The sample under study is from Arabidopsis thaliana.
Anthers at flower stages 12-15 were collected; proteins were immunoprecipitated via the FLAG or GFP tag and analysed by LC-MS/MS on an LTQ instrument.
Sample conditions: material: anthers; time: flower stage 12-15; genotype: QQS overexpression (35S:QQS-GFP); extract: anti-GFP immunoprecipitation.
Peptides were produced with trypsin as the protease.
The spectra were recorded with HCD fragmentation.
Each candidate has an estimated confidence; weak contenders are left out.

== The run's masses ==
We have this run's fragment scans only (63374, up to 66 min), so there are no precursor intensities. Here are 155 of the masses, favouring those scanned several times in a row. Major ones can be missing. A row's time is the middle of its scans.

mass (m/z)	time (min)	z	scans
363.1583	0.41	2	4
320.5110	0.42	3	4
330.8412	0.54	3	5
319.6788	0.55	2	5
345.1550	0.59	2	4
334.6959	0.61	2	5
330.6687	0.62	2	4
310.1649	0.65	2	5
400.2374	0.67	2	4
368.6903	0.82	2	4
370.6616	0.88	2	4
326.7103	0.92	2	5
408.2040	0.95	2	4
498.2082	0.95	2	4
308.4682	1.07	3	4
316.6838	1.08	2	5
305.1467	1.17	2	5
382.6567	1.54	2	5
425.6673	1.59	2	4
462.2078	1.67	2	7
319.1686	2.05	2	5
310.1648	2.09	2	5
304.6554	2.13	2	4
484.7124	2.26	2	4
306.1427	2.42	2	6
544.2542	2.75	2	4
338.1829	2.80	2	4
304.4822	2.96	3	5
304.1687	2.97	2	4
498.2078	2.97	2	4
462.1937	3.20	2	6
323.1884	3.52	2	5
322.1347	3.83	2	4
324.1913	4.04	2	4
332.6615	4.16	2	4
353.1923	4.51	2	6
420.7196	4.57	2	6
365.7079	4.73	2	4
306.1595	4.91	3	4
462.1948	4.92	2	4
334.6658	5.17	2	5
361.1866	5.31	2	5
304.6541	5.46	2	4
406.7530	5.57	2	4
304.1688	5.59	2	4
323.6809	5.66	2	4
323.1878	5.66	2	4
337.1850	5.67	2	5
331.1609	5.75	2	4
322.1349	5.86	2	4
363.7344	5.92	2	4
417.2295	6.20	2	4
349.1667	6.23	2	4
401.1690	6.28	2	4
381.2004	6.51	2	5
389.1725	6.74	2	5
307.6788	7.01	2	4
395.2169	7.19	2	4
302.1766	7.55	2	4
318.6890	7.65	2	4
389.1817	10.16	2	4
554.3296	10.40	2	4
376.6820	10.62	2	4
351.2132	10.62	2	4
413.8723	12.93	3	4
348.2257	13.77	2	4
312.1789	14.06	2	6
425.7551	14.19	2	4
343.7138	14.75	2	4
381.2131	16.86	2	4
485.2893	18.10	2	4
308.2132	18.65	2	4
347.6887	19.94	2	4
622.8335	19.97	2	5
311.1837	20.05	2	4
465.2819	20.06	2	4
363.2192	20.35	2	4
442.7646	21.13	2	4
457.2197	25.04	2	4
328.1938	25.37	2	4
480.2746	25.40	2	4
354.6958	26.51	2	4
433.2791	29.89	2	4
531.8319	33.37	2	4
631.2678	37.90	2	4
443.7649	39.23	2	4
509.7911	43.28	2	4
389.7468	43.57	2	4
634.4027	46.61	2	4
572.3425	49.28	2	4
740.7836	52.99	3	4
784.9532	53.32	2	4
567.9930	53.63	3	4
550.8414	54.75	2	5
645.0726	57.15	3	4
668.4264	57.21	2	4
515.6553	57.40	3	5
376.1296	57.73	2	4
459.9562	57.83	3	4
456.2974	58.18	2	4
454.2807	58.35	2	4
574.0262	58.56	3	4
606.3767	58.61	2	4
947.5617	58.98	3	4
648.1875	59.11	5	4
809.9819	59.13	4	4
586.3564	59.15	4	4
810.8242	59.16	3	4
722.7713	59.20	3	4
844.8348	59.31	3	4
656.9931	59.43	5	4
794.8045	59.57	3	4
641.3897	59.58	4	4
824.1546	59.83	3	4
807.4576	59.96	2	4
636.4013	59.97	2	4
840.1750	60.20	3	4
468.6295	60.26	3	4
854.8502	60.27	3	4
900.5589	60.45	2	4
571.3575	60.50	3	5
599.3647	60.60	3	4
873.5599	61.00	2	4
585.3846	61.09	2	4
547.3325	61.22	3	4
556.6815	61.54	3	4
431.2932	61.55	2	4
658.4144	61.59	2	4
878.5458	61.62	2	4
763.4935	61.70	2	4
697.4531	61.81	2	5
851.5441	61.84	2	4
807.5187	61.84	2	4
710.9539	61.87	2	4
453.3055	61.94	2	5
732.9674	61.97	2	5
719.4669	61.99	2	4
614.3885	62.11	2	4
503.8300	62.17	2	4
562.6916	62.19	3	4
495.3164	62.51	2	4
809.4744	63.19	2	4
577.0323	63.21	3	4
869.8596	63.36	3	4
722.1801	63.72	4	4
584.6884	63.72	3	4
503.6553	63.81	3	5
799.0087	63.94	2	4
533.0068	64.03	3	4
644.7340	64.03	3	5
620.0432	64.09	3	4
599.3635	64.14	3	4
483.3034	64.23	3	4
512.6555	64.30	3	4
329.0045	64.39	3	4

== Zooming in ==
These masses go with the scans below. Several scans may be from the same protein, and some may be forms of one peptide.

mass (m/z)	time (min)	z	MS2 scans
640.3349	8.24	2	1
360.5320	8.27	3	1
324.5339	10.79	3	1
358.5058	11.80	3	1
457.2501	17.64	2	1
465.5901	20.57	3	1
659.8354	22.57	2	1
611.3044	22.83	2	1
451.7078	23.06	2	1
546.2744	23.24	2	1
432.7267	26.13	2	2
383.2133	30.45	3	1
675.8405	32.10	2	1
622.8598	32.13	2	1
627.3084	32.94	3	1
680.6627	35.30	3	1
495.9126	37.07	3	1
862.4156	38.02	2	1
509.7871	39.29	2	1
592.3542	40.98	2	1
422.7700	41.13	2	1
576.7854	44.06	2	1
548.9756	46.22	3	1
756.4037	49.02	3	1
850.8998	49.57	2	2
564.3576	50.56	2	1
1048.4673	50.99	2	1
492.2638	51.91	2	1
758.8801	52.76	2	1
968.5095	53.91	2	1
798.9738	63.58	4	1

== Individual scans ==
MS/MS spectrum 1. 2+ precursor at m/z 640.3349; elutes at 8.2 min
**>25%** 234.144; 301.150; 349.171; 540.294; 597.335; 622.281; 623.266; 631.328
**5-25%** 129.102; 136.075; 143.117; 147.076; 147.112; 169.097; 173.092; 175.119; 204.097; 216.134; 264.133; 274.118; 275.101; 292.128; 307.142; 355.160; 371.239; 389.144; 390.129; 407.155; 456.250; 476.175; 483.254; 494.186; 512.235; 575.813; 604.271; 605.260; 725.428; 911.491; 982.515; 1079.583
Proposed peptide: EAPAGEKPEPVR [99%]
Source protein: Small ribosomal subunit protein uS19x (RPS15D, Q9FY64)
Ions assigned:
- 175.119: y1
- 371.239: y3
- 597.335: y5
- 725.428: y6
- 911.491: y8
- 456.250: y8^2+
- 1079.583: y10
- 540.294: y10^2+
- 575.813: y11^2+
- 483.254: y4-NH3
- 173.092: a2
- 631.328: precursor-H2O^2+
- 355.160: int(PAGE)

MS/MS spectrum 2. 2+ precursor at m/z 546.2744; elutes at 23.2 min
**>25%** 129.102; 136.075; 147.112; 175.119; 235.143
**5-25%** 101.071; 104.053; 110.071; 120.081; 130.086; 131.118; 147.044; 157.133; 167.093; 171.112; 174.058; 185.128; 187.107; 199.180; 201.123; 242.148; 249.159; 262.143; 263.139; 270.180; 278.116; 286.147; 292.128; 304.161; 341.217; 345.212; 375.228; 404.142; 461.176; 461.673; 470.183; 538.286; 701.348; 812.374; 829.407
Proposed peptide: VYQYYLDK [99%]
Source protein: Glucose-1-phosphate adenylyltransferase (AT9943_LOCUS7322, A0A7G2EAR0)
Ions assigned:
- 147.112: y1
- 262.143: y2
- 538.286: y4
- 701.348: y5
- 829.407: y6
- 263.139: b2
- 129.102: y1-H2O
- 130.086: y1-NH3
- 812.374: y6-NH3
- 235.143: a2
- 292.128: int(YQ)
- 101.071: Imm-Q
- 136.075: Imm-Y

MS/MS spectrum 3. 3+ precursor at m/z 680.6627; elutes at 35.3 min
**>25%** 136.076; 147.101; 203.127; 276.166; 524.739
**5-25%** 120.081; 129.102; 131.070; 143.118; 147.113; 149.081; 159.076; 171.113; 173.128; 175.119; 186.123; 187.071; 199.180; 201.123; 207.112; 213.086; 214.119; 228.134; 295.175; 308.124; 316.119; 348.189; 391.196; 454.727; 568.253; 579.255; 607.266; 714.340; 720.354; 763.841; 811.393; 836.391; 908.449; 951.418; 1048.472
Proposed peptide: GEEVISMTVEGPPPPEESR [90%]
Source protein: Small nuclear ribonucleoprotein-associated protein (At4g20440, A0A384KCA8)
Ions assigned:
- 175.119: y1
- 391.196: y3
- 714.340: y6
- 811.393: y7
- 908.449: y8
- 454.727: y8^2+
- 187.071: b2
- 159.076: a2

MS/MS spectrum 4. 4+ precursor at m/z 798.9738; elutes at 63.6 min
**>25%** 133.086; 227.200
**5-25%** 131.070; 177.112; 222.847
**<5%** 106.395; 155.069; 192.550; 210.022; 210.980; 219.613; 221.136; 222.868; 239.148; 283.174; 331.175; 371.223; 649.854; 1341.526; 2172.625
Proposed peptide: no confident match

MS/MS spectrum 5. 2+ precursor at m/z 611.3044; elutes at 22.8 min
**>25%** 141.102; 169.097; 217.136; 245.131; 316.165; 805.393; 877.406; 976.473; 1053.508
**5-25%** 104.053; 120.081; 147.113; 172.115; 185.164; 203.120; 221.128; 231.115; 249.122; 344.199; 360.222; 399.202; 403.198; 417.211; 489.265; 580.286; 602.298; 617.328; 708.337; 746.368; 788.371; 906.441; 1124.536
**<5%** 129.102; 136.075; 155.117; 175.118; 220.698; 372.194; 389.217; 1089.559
Proposed peptide: PAFTPQSGNFR [99%]
Source protein: Nucleolin 1 (NUCL1, Q9FVQ1)
Ions assigned:
- 175.118: y1
- 580.286: y5
- 708.337: y6
- 805.393: y7
- 403.198: y7^2+
- 906.441: y8
- 1053.508: y9
- 1124.536: y10
- 169.097: b2
- 316.165: b3
- 417.211: b4
- 788.371: y7-NH3
- 399.202: b4-H2O
- 141.102: a2
- 389.217: a4
- 602.298: precursor-H2O^2+
- 221.128: int(FT-CO)
- 249.122: int(FT)
- 120.081: Imm-F

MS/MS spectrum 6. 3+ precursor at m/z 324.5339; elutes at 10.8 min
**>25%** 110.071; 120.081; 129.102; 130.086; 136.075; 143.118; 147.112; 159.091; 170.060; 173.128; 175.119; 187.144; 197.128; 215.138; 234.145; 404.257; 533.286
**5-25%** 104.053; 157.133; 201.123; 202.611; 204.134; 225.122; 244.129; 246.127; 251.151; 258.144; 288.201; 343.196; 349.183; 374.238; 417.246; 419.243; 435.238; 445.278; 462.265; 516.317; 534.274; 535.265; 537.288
Proposed peptide: KDVIAAVQK [99%]
Source protein: Nucleolin 1 (NUCL1, Q9FVQ1)
Ions assigned:
- 147.112: y1
- 374.238: y3
- 445.278: y4
- 516.317: y5
- 244.129: b2
- 343.196: b3
- 129.102: y1-H2O
- 130.086: y1-NH3
- 258.144: y2-NH3

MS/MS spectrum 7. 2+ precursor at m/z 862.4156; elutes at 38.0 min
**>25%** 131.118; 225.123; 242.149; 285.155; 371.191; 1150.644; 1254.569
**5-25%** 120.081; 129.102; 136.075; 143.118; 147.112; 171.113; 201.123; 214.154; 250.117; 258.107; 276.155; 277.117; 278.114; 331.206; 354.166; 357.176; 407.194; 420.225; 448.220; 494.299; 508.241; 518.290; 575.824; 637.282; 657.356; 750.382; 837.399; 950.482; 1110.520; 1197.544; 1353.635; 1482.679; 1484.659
Proposed peptide: LQEVGSC(cam)LSLETMEK [99%]
Source protein: Inositol hexakisphosphate and diphosphoinositol-pentakisphosphate kinase VIP1 (VIP1, F4J8C6)
Ions assigned:
- 147.112: y1
- 276.155: y2
- 407.194: y3
- 508.241: y4
- 637.282: y5
- 837.399: y7
- 950.482: y8
- 1110.520: y9
- 1197.544: y10
- 1254.569: y11
- 1353.635: y12
- 1482.679: y13
- 242.149: b2
- 371.191: b3
- 129.102: y1-H2O
- 225.123: b2-NH3
- 354.166: b3-NH3
- 214.154: a2
- 201.123: int(LS)
- 258.107: int(QE)
- 357.176: int(QEV)

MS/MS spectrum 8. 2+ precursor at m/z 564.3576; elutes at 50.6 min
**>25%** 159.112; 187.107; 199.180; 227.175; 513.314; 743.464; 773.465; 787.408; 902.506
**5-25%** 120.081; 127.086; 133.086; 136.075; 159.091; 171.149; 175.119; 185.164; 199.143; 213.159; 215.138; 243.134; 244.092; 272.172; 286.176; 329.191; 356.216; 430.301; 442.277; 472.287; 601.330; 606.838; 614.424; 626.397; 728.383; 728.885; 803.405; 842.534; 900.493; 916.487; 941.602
Proposed peptide: SVVVEAIGLLK [99%]
Source protein: AT3g19120/MVI11_3 (At3g19120, Q9LJL8)
Ions assigned:
- 430.301: y4
- 614.424: y6
- 743.464: y7
- 842.534: y8
- 941.602: y9
- 187.107: b2
- 286.176: b3
- 159.112: a2
Probable co-eluting peptide: LLEFIAIGPR, charge 2, m/z 564.84; its peaks: y1 175.119, b2 227.175, y2 272.172, y3 329.191, b3 356.216, y4 442.277, y5 513.314, y6 626.397, y7 773.465, y8 902.506

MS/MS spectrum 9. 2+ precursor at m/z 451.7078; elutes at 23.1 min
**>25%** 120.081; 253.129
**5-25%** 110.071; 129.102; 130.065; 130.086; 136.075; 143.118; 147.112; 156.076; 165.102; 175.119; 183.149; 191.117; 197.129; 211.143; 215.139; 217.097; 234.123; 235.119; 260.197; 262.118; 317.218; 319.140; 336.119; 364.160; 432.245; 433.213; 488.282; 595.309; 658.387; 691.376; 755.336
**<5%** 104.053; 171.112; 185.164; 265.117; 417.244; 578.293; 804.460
Proposed peptide: FC(cam)YDGLK [99%]
Source protein: NADH dehydrogenase [ubiquinone] iron-sulfur protein 1, mitochondrial (EMB1467, Q9FGI6)
Ions assigned:
- 147.112: y1
- 260.197: y2
- 317.218: y3
- 432.245: y4
- 595.309: y5
- 755.336: y6
- 129.102: y1-H2O
- 130.086: y1-NH3
- 143.118: int(GL-CO)
- 171.112: int(GL)
- 336.119: int(YDG)
- 120.081: Imm-F
- 136.075: Imm-Y

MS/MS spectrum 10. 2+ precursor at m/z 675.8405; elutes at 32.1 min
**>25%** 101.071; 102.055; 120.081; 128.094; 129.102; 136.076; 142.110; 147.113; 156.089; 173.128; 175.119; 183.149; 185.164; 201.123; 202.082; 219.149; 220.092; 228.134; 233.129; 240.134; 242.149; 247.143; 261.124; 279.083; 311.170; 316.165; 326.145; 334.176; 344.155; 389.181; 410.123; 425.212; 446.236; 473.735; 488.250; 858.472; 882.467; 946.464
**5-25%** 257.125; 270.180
Proposed peptide: VFSAPM(ox)GEILDR [80%]
Source protein: Inositol hexakisphosphate and diphosphoinositol-pentakisphosphate kinase VIP1 (VIP1, F4J8C6), if the peptide is right
Ions assigned:
- 175.119: y1
- 425.212: y7^2+
- 946.464: y8
- 473.735: y8^2+
- 247.143: b2
- 334.176: b3
- 882.467: y8-CH4SO
- 316.165: b3-H2O
- 219.149: a2
- 102.055: Imm-E
- 120.081: Imm-F

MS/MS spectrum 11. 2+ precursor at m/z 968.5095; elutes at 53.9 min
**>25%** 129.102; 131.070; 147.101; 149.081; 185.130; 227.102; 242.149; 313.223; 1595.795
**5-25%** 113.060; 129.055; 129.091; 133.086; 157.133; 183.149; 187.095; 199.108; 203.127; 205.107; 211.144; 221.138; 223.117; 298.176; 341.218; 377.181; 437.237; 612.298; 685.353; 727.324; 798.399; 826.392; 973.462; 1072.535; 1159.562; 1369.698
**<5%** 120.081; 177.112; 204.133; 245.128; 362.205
Proposed peptide: AIGVPEPLSVFVDSYGTGK [99%]
Source protein: S-adenosylmethionine synthase 4 (METK4, Q9LUT2)
Ions assigned:
- 204.133: y2
- 362.205: y4
- 612.298: y6
- 727.324: y7
- 826.392: y8
- 973.462: y9
- 1072.535: y10
- 1159.562: y11
- 1369.698: y13
- 685.353: y13^2+
- 1595.795: y15
- 798.399: y15^2+
- 185.130: b2
- 242.149: b3
- 341.218: b4
- 129.102: y1-H2O
- 157.133: a2
- 313.223: a4
- 183.149: int(PL-CO)
- 199.108: int(PE-CO)
- 211.144: int(PL)
- 227.102: int(PE)
- 298.176: int(PLS)
- 437.237: int(PEPL)
- 120.081: Imm-F

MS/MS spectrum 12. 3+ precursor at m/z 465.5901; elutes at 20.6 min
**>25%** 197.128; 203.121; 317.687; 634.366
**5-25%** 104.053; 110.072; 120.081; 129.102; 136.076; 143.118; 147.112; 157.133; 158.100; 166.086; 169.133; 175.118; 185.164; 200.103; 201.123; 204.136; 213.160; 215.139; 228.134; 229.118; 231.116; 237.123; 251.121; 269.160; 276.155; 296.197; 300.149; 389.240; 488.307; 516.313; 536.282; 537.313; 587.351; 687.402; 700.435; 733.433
Proposed peptide: no peptide assigned

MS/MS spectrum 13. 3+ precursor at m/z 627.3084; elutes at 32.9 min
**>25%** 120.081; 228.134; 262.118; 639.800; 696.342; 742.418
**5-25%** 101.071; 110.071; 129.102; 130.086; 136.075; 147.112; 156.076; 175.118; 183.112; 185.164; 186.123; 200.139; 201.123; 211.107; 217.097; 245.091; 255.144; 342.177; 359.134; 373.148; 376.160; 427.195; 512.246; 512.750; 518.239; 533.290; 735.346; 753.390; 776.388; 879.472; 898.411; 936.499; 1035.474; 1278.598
Proposed peptide: FNNLIGSVHYSDGETVK [99%]
Source protein: Ribonuclease TUDOR 1 (TSN1, Q8VZG7)
Ions assigned:
- 147.112: y1
- 533.290: y5
- 735.346: y7
- 898.411: y8
- 1035.474: y9
- 518.239: y9^2+
- 1278.598: y12
- 639.800: y12^2+
- 696.342: y13^2+
- 262.118: b2
- 376.160: b3
- 129.102: y1-H2O
- 130.086: y1-NH3
- 245.091: b2-NH3
- 359.134: b3-NH3
- 183.112: int(TV-H2O)
- 200.139: int(NL-CO)
- 201.123: int(TV)
- 228.134: int(NL)
- 342.177: int(NNL)
- 110.071: Imm-H
- 120.081: Imm-F
- 136.075: Imm-Y

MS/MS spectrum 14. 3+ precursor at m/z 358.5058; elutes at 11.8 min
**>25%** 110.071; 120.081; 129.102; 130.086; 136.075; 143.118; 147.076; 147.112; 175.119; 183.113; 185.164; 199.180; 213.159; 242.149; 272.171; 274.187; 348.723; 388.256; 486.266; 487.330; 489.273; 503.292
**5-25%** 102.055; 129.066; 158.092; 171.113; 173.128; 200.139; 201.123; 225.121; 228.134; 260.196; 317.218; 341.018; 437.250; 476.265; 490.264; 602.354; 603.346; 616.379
Proposed peptide: SSEFHPDVR [90%]
Source protein: Inositol hexakisphosphate and diphosphoinositol-pentakisphosphate kinase VIP1 (VIP1, F4J8C6) (or a close relative)
Ions assigned:
- 175.119: y1
- 274.187: y2
- 486.266: y4
- 158.092: y1-NH3
- 147.076: a2
- 102.055: Imm-E
- 110.071: Imm-H
- 120.081: Imm-F

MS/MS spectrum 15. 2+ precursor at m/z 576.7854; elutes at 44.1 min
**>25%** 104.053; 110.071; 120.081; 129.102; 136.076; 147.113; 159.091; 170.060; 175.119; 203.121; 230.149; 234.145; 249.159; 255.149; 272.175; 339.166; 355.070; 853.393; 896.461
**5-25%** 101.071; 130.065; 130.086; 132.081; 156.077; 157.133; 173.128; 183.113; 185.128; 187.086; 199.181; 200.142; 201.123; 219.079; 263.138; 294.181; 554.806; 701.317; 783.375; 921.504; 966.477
Proposed peptide: WIDESDLFK [85%]
Source protein: Small ribosomal subunit protein mS81 (rPPR8) (At5g15980, Q8LPF1)
Ions assigned:
- 147.113: y1
- 294.181: y2
- 853.393: y7
- 966.477: y8
- 129.102: y1-H2O
- 130.086: y1-NH3
- 272.175: a2
- 120.081: Imm-F
- 159.091: Imm-W

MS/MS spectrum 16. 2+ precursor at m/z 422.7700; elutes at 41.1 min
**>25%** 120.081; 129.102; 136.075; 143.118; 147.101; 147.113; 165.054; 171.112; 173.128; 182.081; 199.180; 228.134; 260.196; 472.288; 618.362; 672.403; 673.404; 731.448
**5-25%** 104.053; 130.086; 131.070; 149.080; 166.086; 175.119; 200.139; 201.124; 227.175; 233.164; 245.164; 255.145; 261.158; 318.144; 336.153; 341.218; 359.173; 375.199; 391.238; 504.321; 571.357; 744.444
Proposed peptide: LLNLMLK [99%]
Source protein: Inositol hexakisphosphate and diphosphoinositol-pentakisphosphate kinase VIP1 (VIP1, F4J8C6) (or a close relative)
Ions assigned:
- 147.113: y1
- 260.196: y2
- 391.238: y3
- 504.321: y4
- 618.362: y5
- 731.448: y6
- 227.175: b2
- 341.218: b3
- 129.102: y1-H2O
- 130.086: y1-NH3
- 199.180: a2
- 359.173: int(NLM)
- 104.053: Imm-M

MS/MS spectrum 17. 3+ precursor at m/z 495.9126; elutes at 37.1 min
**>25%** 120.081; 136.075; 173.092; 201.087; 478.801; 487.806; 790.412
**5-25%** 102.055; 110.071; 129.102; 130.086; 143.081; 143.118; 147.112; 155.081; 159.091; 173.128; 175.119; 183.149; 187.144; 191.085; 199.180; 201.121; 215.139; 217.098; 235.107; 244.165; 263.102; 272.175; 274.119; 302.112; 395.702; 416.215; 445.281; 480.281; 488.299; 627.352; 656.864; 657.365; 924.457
Proposed peptide: FDWLC(cam)QTYKPK [90%]
Source protein: Obg-like ATPase 1 (YchF1, Q9SA73)
Ions assigned:
- 147.112: y1
- 244.165: y2
- 924.457: y7
- 263.102: b2
- 129.102: y1-H2O
- 130.086: y1-NH3
- 235.107: a2
- 120.081: Imm-F
- 136.075: Imm-Y
- 159.091: Imm-W

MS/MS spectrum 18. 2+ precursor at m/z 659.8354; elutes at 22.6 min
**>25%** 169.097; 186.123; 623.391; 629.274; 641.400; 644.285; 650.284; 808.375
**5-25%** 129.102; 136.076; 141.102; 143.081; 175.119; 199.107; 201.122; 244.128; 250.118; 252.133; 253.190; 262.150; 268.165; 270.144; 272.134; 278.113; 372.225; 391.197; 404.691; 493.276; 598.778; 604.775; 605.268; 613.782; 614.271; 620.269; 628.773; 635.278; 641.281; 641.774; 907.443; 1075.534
Proposed peptide: AATPAVPVGGC(cam)YR [90%]
Source protein: Glucose-1-phosphate adenylyltransferase (AT9943_LOCUS7322, A0A7G2EAR0) (or a close relative)
Ions assigned:
- 175.119: y1
- 808.375: y7
- 404.691: y7^2+
- 907.443: y8
- 1075.534: y10
- 143.081: b2
- 244.128: b3
- 493.276: b6-H2O
- 252.133: int(ATP-H2O)
- 268.165: int(PAV)
- 270.144: int(ATP)
- 136.076: Imm-Y

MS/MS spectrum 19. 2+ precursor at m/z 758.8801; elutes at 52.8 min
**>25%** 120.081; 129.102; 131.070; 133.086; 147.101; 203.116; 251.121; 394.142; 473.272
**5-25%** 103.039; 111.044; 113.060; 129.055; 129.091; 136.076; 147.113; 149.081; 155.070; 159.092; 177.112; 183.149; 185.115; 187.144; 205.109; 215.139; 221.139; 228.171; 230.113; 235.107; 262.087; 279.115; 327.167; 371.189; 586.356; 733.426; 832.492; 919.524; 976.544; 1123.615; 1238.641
Proposed peptide: FMDFGSVFLPSAAK [99%]
Source protein: Ribonuclease TUDOR 1 (TSN1, Q8VZG7)
Ions assigned:
- 147.113: y1
- 473.272: y5
- 586.356: y6
- 733.426: y7
- 832.492: y8
- 919.524: y9
- 976.544: y10
- 1123.615: y11
- 1238.641: y12
- 279.115: b2
- 394.142: b3
- 129.102: y1-H2O
- 251.121: a2
- 230.113: int(SAA)
- 327.167: int(PSAA)
- 120.081: Imm-F

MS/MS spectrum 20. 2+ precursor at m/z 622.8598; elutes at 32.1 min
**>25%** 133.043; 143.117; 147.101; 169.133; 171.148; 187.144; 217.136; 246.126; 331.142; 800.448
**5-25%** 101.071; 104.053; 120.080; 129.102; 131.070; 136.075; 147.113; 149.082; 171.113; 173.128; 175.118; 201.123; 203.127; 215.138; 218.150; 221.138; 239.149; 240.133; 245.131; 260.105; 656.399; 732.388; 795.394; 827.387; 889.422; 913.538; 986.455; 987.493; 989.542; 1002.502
Proposed peptide: no peptide assigned

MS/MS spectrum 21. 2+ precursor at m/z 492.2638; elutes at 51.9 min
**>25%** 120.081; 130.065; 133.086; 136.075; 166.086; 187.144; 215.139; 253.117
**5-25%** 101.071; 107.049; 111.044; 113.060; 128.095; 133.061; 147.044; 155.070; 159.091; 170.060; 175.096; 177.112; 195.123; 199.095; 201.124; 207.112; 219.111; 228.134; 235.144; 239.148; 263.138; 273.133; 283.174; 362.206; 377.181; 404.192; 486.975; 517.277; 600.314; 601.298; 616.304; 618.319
Proposed peptide: TLFAANLSF [99%]
Source protein: Nucleolin 1 (NUCL1, Q9FVQ1)
Ions assigned:
- 166.086: y1
- 253.117: y2
- 215.139: b2
- 362.206: b3
- 618.319: b6
- 600.314: b6-H2O
- 601.298: b6-NH3
- 187.144: a2
- 201.124: int(LS)
- 219.111: int(FA)
- 228.134: int(NL)
- 404.192: int(FAAN)
- 120.081: Imm-F

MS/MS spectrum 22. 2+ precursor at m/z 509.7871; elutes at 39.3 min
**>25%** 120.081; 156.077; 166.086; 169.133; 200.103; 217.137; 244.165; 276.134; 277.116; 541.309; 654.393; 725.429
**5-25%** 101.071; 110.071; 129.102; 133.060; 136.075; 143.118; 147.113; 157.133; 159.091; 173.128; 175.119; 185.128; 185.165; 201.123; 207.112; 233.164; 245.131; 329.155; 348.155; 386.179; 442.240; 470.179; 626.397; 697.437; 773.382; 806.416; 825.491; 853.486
Proposed peptide: RGDIVLAQF [99%]
Source protein: Ribonuclease TUDOR 1 (TSN1, Q8VZG7)
Ions assigned:
- 166.086: y1
- 329.155: b3
- 442.240: b4
- 541.309: b5
- 654.393: b6
- 725.429: b7
- 853.486: b8
- 276.134: y2-H2O
- 277.116: y2-NH3
- 348.155: y3-NH3
- 626.397: a6
- 697.437: a7
- 825.491: a8
- 157.133: int(LA-CO)
- 185.128: int(LA)
- 200.103: int(AQ)
- 101.071: Imm-Q
- 120.081: Imm-F

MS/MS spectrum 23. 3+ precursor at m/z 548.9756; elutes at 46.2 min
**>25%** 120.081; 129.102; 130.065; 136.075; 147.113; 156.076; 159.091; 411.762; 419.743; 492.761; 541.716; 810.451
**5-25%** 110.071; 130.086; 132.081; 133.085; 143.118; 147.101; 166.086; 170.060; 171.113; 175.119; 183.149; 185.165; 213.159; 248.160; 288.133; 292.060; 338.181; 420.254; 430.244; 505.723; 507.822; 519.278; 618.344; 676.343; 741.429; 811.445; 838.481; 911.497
Proposed peptide: APHLSSTLPPTLPWK [90%]
Source protein: Inositol hexakisphosphate and diphosphoinositol-pentakisphosphate kinase VIP1 (VIP1, F4J8C6)
Ions assigned:
- 147.113: y1
- 430.244: y3
- 741.429: y6
- 838.481: y7
- 419.743: y7^2+
- 129.102: y1-H2O
- 130.086: y1-NH3
- 676.343: b7-H2O
- 338.181: int(HLS)
- 110.071: Imm-H
- 159.091: Imm-W

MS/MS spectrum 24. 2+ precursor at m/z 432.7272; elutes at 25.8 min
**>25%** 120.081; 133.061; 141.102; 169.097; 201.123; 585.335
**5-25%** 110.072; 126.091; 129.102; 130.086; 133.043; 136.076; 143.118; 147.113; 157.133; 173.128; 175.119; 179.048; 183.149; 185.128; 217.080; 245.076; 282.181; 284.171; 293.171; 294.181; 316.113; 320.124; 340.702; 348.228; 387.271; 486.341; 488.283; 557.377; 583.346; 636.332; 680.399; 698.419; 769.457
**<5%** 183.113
Proposed peptide: LDNFLDK [40%]; else DLNVEFK [20%]
More than one sequence is compatible with the scan.
Ions assigned, assuming the first:
- 147.113: y1
- 636.332: y5
- 129.102: y1-H2O
- 130.086: y1-NH3
- 201.123: a2
- 120.081: Imm-F

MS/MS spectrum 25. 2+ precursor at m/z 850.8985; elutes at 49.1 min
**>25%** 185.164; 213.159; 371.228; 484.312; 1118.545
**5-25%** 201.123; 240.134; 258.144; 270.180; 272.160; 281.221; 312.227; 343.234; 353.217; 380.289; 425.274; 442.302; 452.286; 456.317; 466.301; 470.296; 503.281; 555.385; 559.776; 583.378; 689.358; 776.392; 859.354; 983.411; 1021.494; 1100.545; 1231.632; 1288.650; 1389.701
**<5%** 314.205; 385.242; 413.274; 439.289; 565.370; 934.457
Proposed peptide: FDITQIPDVYDSC(cam)K [60%]
Source protein: Inositol hexakisphosphate and diphosphoinositol-pentakisphosphate kinase VIP1 (VIP1, F4J8C6) (or a close relative), if the peptide is right
Ions assigned:
- 983.411: y8

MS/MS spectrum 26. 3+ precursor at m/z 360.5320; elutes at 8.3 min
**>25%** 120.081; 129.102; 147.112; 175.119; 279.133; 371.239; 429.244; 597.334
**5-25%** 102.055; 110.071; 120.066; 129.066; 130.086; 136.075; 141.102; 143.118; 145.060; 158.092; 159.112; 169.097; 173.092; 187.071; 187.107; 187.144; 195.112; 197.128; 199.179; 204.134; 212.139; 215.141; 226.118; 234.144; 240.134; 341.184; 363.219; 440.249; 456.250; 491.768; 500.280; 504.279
Against scan 1, the neutral mass is about 200.08 Da lighter. Shared peaks include scan 1's y1, y3, y5 and y8^2+.
Proposed peptide: PAGEKPEPVR [99%]
Source protein: Small ribosomal subunit protein uS19x (RPS15D, Q9FY64)
Ions assigned:
- 175.119: y1
- 371.239: y3
- 500.280: y4
- 597.334: y5
- 363.219: y6^2+
- 456.250: y8^2+
- 491.768: y9^2+
- 169.097: b2
- 226.118: b3
- 158.092: y1-NH3
- 141.102: a2
- 102.055: Imm-E

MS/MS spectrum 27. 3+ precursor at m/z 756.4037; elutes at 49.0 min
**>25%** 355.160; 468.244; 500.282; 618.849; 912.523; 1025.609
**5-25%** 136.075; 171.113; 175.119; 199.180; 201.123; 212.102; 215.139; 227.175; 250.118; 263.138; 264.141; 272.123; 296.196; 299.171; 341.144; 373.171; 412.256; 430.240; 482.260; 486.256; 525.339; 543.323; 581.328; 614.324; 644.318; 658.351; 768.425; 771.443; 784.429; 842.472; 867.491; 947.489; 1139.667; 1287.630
Proposed peptide: VAQLLADGVIPNEYGINPQQK [99%]
Source protein: Inositol hexakisphosphate and diphosphoinositol-pentakisphosphate kinase VIP1 (VIP1, F4J8C6) (or a close relative)
Ions assigned:
- 500.282: y4
- 614.324: y5
- 784.429: y7
- 947.489: y8
- 1287.630: y11
- 644.318: y11^2+
- 171.113: b2
- 299.171: b3
- 412.256: b4
- 525.339: b5
- 768.425: b8
- 867.491: b9
- 341.144: int(PNE)
- 136.075: Imm-Y
Probable co-eluting peptide: GDVTILPTLVVNNR, charge 2, m/z 755.93; its peaks: y1 175.119, b3 272.123, b4 373.171, b5 486.256, y8 912.523, y9 1025.609

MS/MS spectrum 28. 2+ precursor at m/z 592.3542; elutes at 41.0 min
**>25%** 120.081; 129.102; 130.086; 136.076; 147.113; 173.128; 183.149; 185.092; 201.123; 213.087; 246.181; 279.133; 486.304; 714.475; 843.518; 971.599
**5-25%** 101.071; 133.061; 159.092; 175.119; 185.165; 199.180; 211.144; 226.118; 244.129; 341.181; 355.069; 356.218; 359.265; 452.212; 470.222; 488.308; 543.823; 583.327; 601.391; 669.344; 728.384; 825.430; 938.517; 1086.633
Proposed peptide: PDKEILEIVK [90%]
Source protein: S-adenosylmethionine synthase 4 (METK4, Q9LUT2)
Ions assigned:
- 147.113: y1
- 246.181: y2
- 359.265: y3
- 488.308: y4
- 601.391: y5
- 714.475: y6
- 843.518: y7
- 1086.633: y9
- 543.823: y9^2+
- 213.087: b2
- 341.181: b3
- 470.222: b4
- 825.430: b7
- 938.517: b8
- 129.102: y1-H2O
- 130.086: y1-NH3
- 452.212: b4-H2O
- 185.092: a2
- 244.129: int(DK)
- 356.218: int(EIL)

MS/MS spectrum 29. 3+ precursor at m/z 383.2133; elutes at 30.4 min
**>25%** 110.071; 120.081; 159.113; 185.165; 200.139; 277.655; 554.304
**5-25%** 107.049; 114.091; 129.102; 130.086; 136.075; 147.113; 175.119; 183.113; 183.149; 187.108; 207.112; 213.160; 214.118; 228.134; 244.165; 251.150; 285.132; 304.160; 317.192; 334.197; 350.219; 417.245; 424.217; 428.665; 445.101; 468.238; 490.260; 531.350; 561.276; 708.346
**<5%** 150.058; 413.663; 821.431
Proposed peptide: LVNLFHNYK [99%]
Source protein: Inositol hexakisphosphate and diphosphoinositol-pentakisphosphate kinase VIP1 (VIP1, F4J8C6)
Ions assigned:
- 147.113: y1
- 424.217: y3
- 561.276: y4
- 708.346: y5
- 821.431: y6
- 468.238: y7^2+
- 213.160: b2
- 129.102: y1-H2O
- 130.086: y1-NH3
- 185.165: a2
- 110.071: Imm-H
- 120.081: Imm-F
- 136.075: Imm-Y

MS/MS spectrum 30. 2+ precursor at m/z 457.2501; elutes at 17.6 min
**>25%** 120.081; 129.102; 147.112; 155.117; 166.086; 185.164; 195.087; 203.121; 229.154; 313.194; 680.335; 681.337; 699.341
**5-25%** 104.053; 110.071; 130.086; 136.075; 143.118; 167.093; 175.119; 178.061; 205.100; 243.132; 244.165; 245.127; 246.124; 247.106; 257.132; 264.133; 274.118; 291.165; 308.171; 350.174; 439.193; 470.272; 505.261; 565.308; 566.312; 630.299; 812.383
Proposed peptide: GIIC(cam)TPPR [60%]
Source protein: Pentatricopeptide repeat-containing protein At2g15690, mitochondrial (PCMP-H66, Q9ZQE5), if the peptide is right
Ions assigned:
- 175.119: y1
- 470.272: y4
- 630.299: y5
- 143.118: a2

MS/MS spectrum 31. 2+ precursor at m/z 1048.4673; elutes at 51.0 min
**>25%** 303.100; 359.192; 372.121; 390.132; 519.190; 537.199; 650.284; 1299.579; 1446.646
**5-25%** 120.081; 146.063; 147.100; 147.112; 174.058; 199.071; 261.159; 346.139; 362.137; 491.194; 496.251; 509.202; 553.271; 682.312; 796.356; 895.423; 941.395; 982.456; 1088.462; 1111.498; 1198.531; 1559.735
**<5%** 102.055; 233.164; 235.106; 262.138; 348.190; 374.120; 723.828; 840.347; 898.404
Proposed peptide: (ac)-MESFLFTSESVNEGHPDK [99%]
Source protein: S-adenosylmethionine synthase 4 (METK4, Q9LUT2)
Ions assigned:
- 147.112: y1
- 262.138: y2
- 359.192: y3
- 496.251: y4
- 553.271: y5
- 682.312: y6
- 796.356: y7
- 895.423: y8
- 982.456: y9
- 1111.498: y10
- 1198.531: y11
- 1299.579: y12
- 1446.646: y13
- 723.828: y13^2+
- 1559.735: y14
- 174.058: b1
- 303.100: b2
- 390.132: b3
- 537.199: b4
- 650.284: b5
- 898.404: b7
- 372.121: b3-H2O
- 519.190: b4-H2O
- 146.063: a1
- 362.137: a3
- 509.202: a4
- 233.164: int(FL-CO)
- 235.106: int(SF)
- 261.159: int(FL)
- 348.190: int(SFL)
- 102.055: Imm-E
- 120.081: Imm-F

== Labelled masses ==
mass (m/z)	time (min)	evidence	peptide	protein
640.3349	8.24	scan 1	EAPAGEKPEPVR	RPS15D
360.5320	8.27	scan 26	PAGEKPEPVR	RPS15D
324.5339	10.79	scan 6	KDVIAAVQK	NUCL1
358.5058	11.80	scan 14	SSEFHPDVR	VIP1 (or a close relative)
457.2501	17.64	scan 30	GIIC(cam)TPPR (uncertain)	PCMP-H66, if the peptide is right
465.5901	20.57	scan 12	not assigned	-
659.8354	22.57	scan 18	AATPAVPVGGC(cam)YR	Glucose-1-phosphate adenylyltransferase (A0A7G2EAR0) (or a close relative)
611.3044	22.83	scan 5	PAFTPQSGNFR	NUCL1
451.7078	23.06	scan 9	FC(cam)YDGLK	EMB1467
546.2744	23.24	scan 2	VYQYYLDK	Glucose-1-phosphate adenylyltransferase (A0A7G2EAR0)
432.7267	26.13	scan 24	LDNFLDK (only a guess)	-
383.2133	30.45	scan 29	LVNLFHNYK	VIP1
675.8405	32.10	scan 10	VFSAPM(ox)GEILDR (uncertain)	VIP1, if the peptide is right
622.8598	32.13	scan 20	not assigned	-
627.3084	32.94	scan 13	FNNLIGSVHYSDGETVK	TSN1
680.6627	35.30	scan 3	GEEVISMTVEGPPPPEESR	Small nuclear ribonucleoprotein-associated protein (A0A384KCA8)
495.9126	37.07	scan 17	FDWLC(cam)QTYKPK	YchF1
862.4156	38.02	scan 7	LQEVGSC(cam)LSLETMEK	VIP1
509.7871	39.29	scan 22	RGDIVLAQF	TSN1
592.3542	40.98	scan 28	PDKEILEIVK	METK4
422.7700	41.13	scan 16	LLNLMLK	VIP1 (or a close relative)
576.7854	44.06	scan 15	WIDESDLFK	At5g15980
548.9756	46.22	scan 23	APHLSSTLPPTLPWK	VIP1
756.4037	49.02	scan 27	VAQLLADGVIPNEYGINPQQK	VIP1 (or a close relative)
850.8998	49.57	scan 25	FDITQIPDVYDSC(cam)K (uncertain)	VIP1 (or a close relative), if the peptide is right
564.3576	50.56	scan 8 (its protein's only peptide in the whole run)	SVVVEAIGLLK	AT3g19120/MVI11_3 (Q9LJL8) (rests on one peptide)
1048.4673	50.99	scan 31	(ac)-MESFLFTSESVNEGHPDK	METK4
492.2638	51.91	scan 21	TLFAANLSF	NUCL1
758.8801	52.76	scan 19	FMDFGSVFLPSAAK	TSN1
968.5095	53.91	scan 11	AIGVPEPLSVFVDSYGTGK	METK4
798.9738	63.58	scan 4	not assigned	-

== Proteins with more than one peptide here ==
- Scans 1 and 26: 2 peptides of Small ribosomal subunit protein uS19x (RPS15D, Q9FY64). These scans cover residues 73-84 of its 152 residues.
- Scans 2 and 18: 2 peptides of Glucose-1-phosphate adenylyltransferase (AT9943_LOCUS7322, A0A7G2EAR0). These scans cover residues 111-123 and 586-593 of its 756 residues. 1 of the peptides could also come from a close relative.
- Scans 5, 6 and 21: 3 peptides of Nucleolin 1 (NUCL1, Q9FVQ1). These scans cover residues 42-50, 298-306 and 382-392 of its 557 residues.
- Scans 7, 14, 16, 23, 27 and 29: 6 peptides of Inositol hexakisphosphate and diphosphoinositol-pentakisphosphate kinase VIP1 (VIP1, F4J8C6). These scans cover residues 189-197, 322-336, 391-397, 756-776, 985-999 and 1034-1042 of its 1050 residues. 3 of the peptides could also come from a close relative. Scans 10 and 25 may belong here too.
- Scans 11, 28 and 31: 3 peptides of S-adenosylmethionine synthase 4 (METK4, Q9LUT2). These scans cover residues 1-18, 309-327 and 329-338 of its 393 residues.
- Scans 13, 19 and 22: 3 peptides of Ribonuclease TUDOR 1 (TSN1, Q8VZG7). These scans cover residues 301-317, 475-488 and 785-793 of its 991 residues.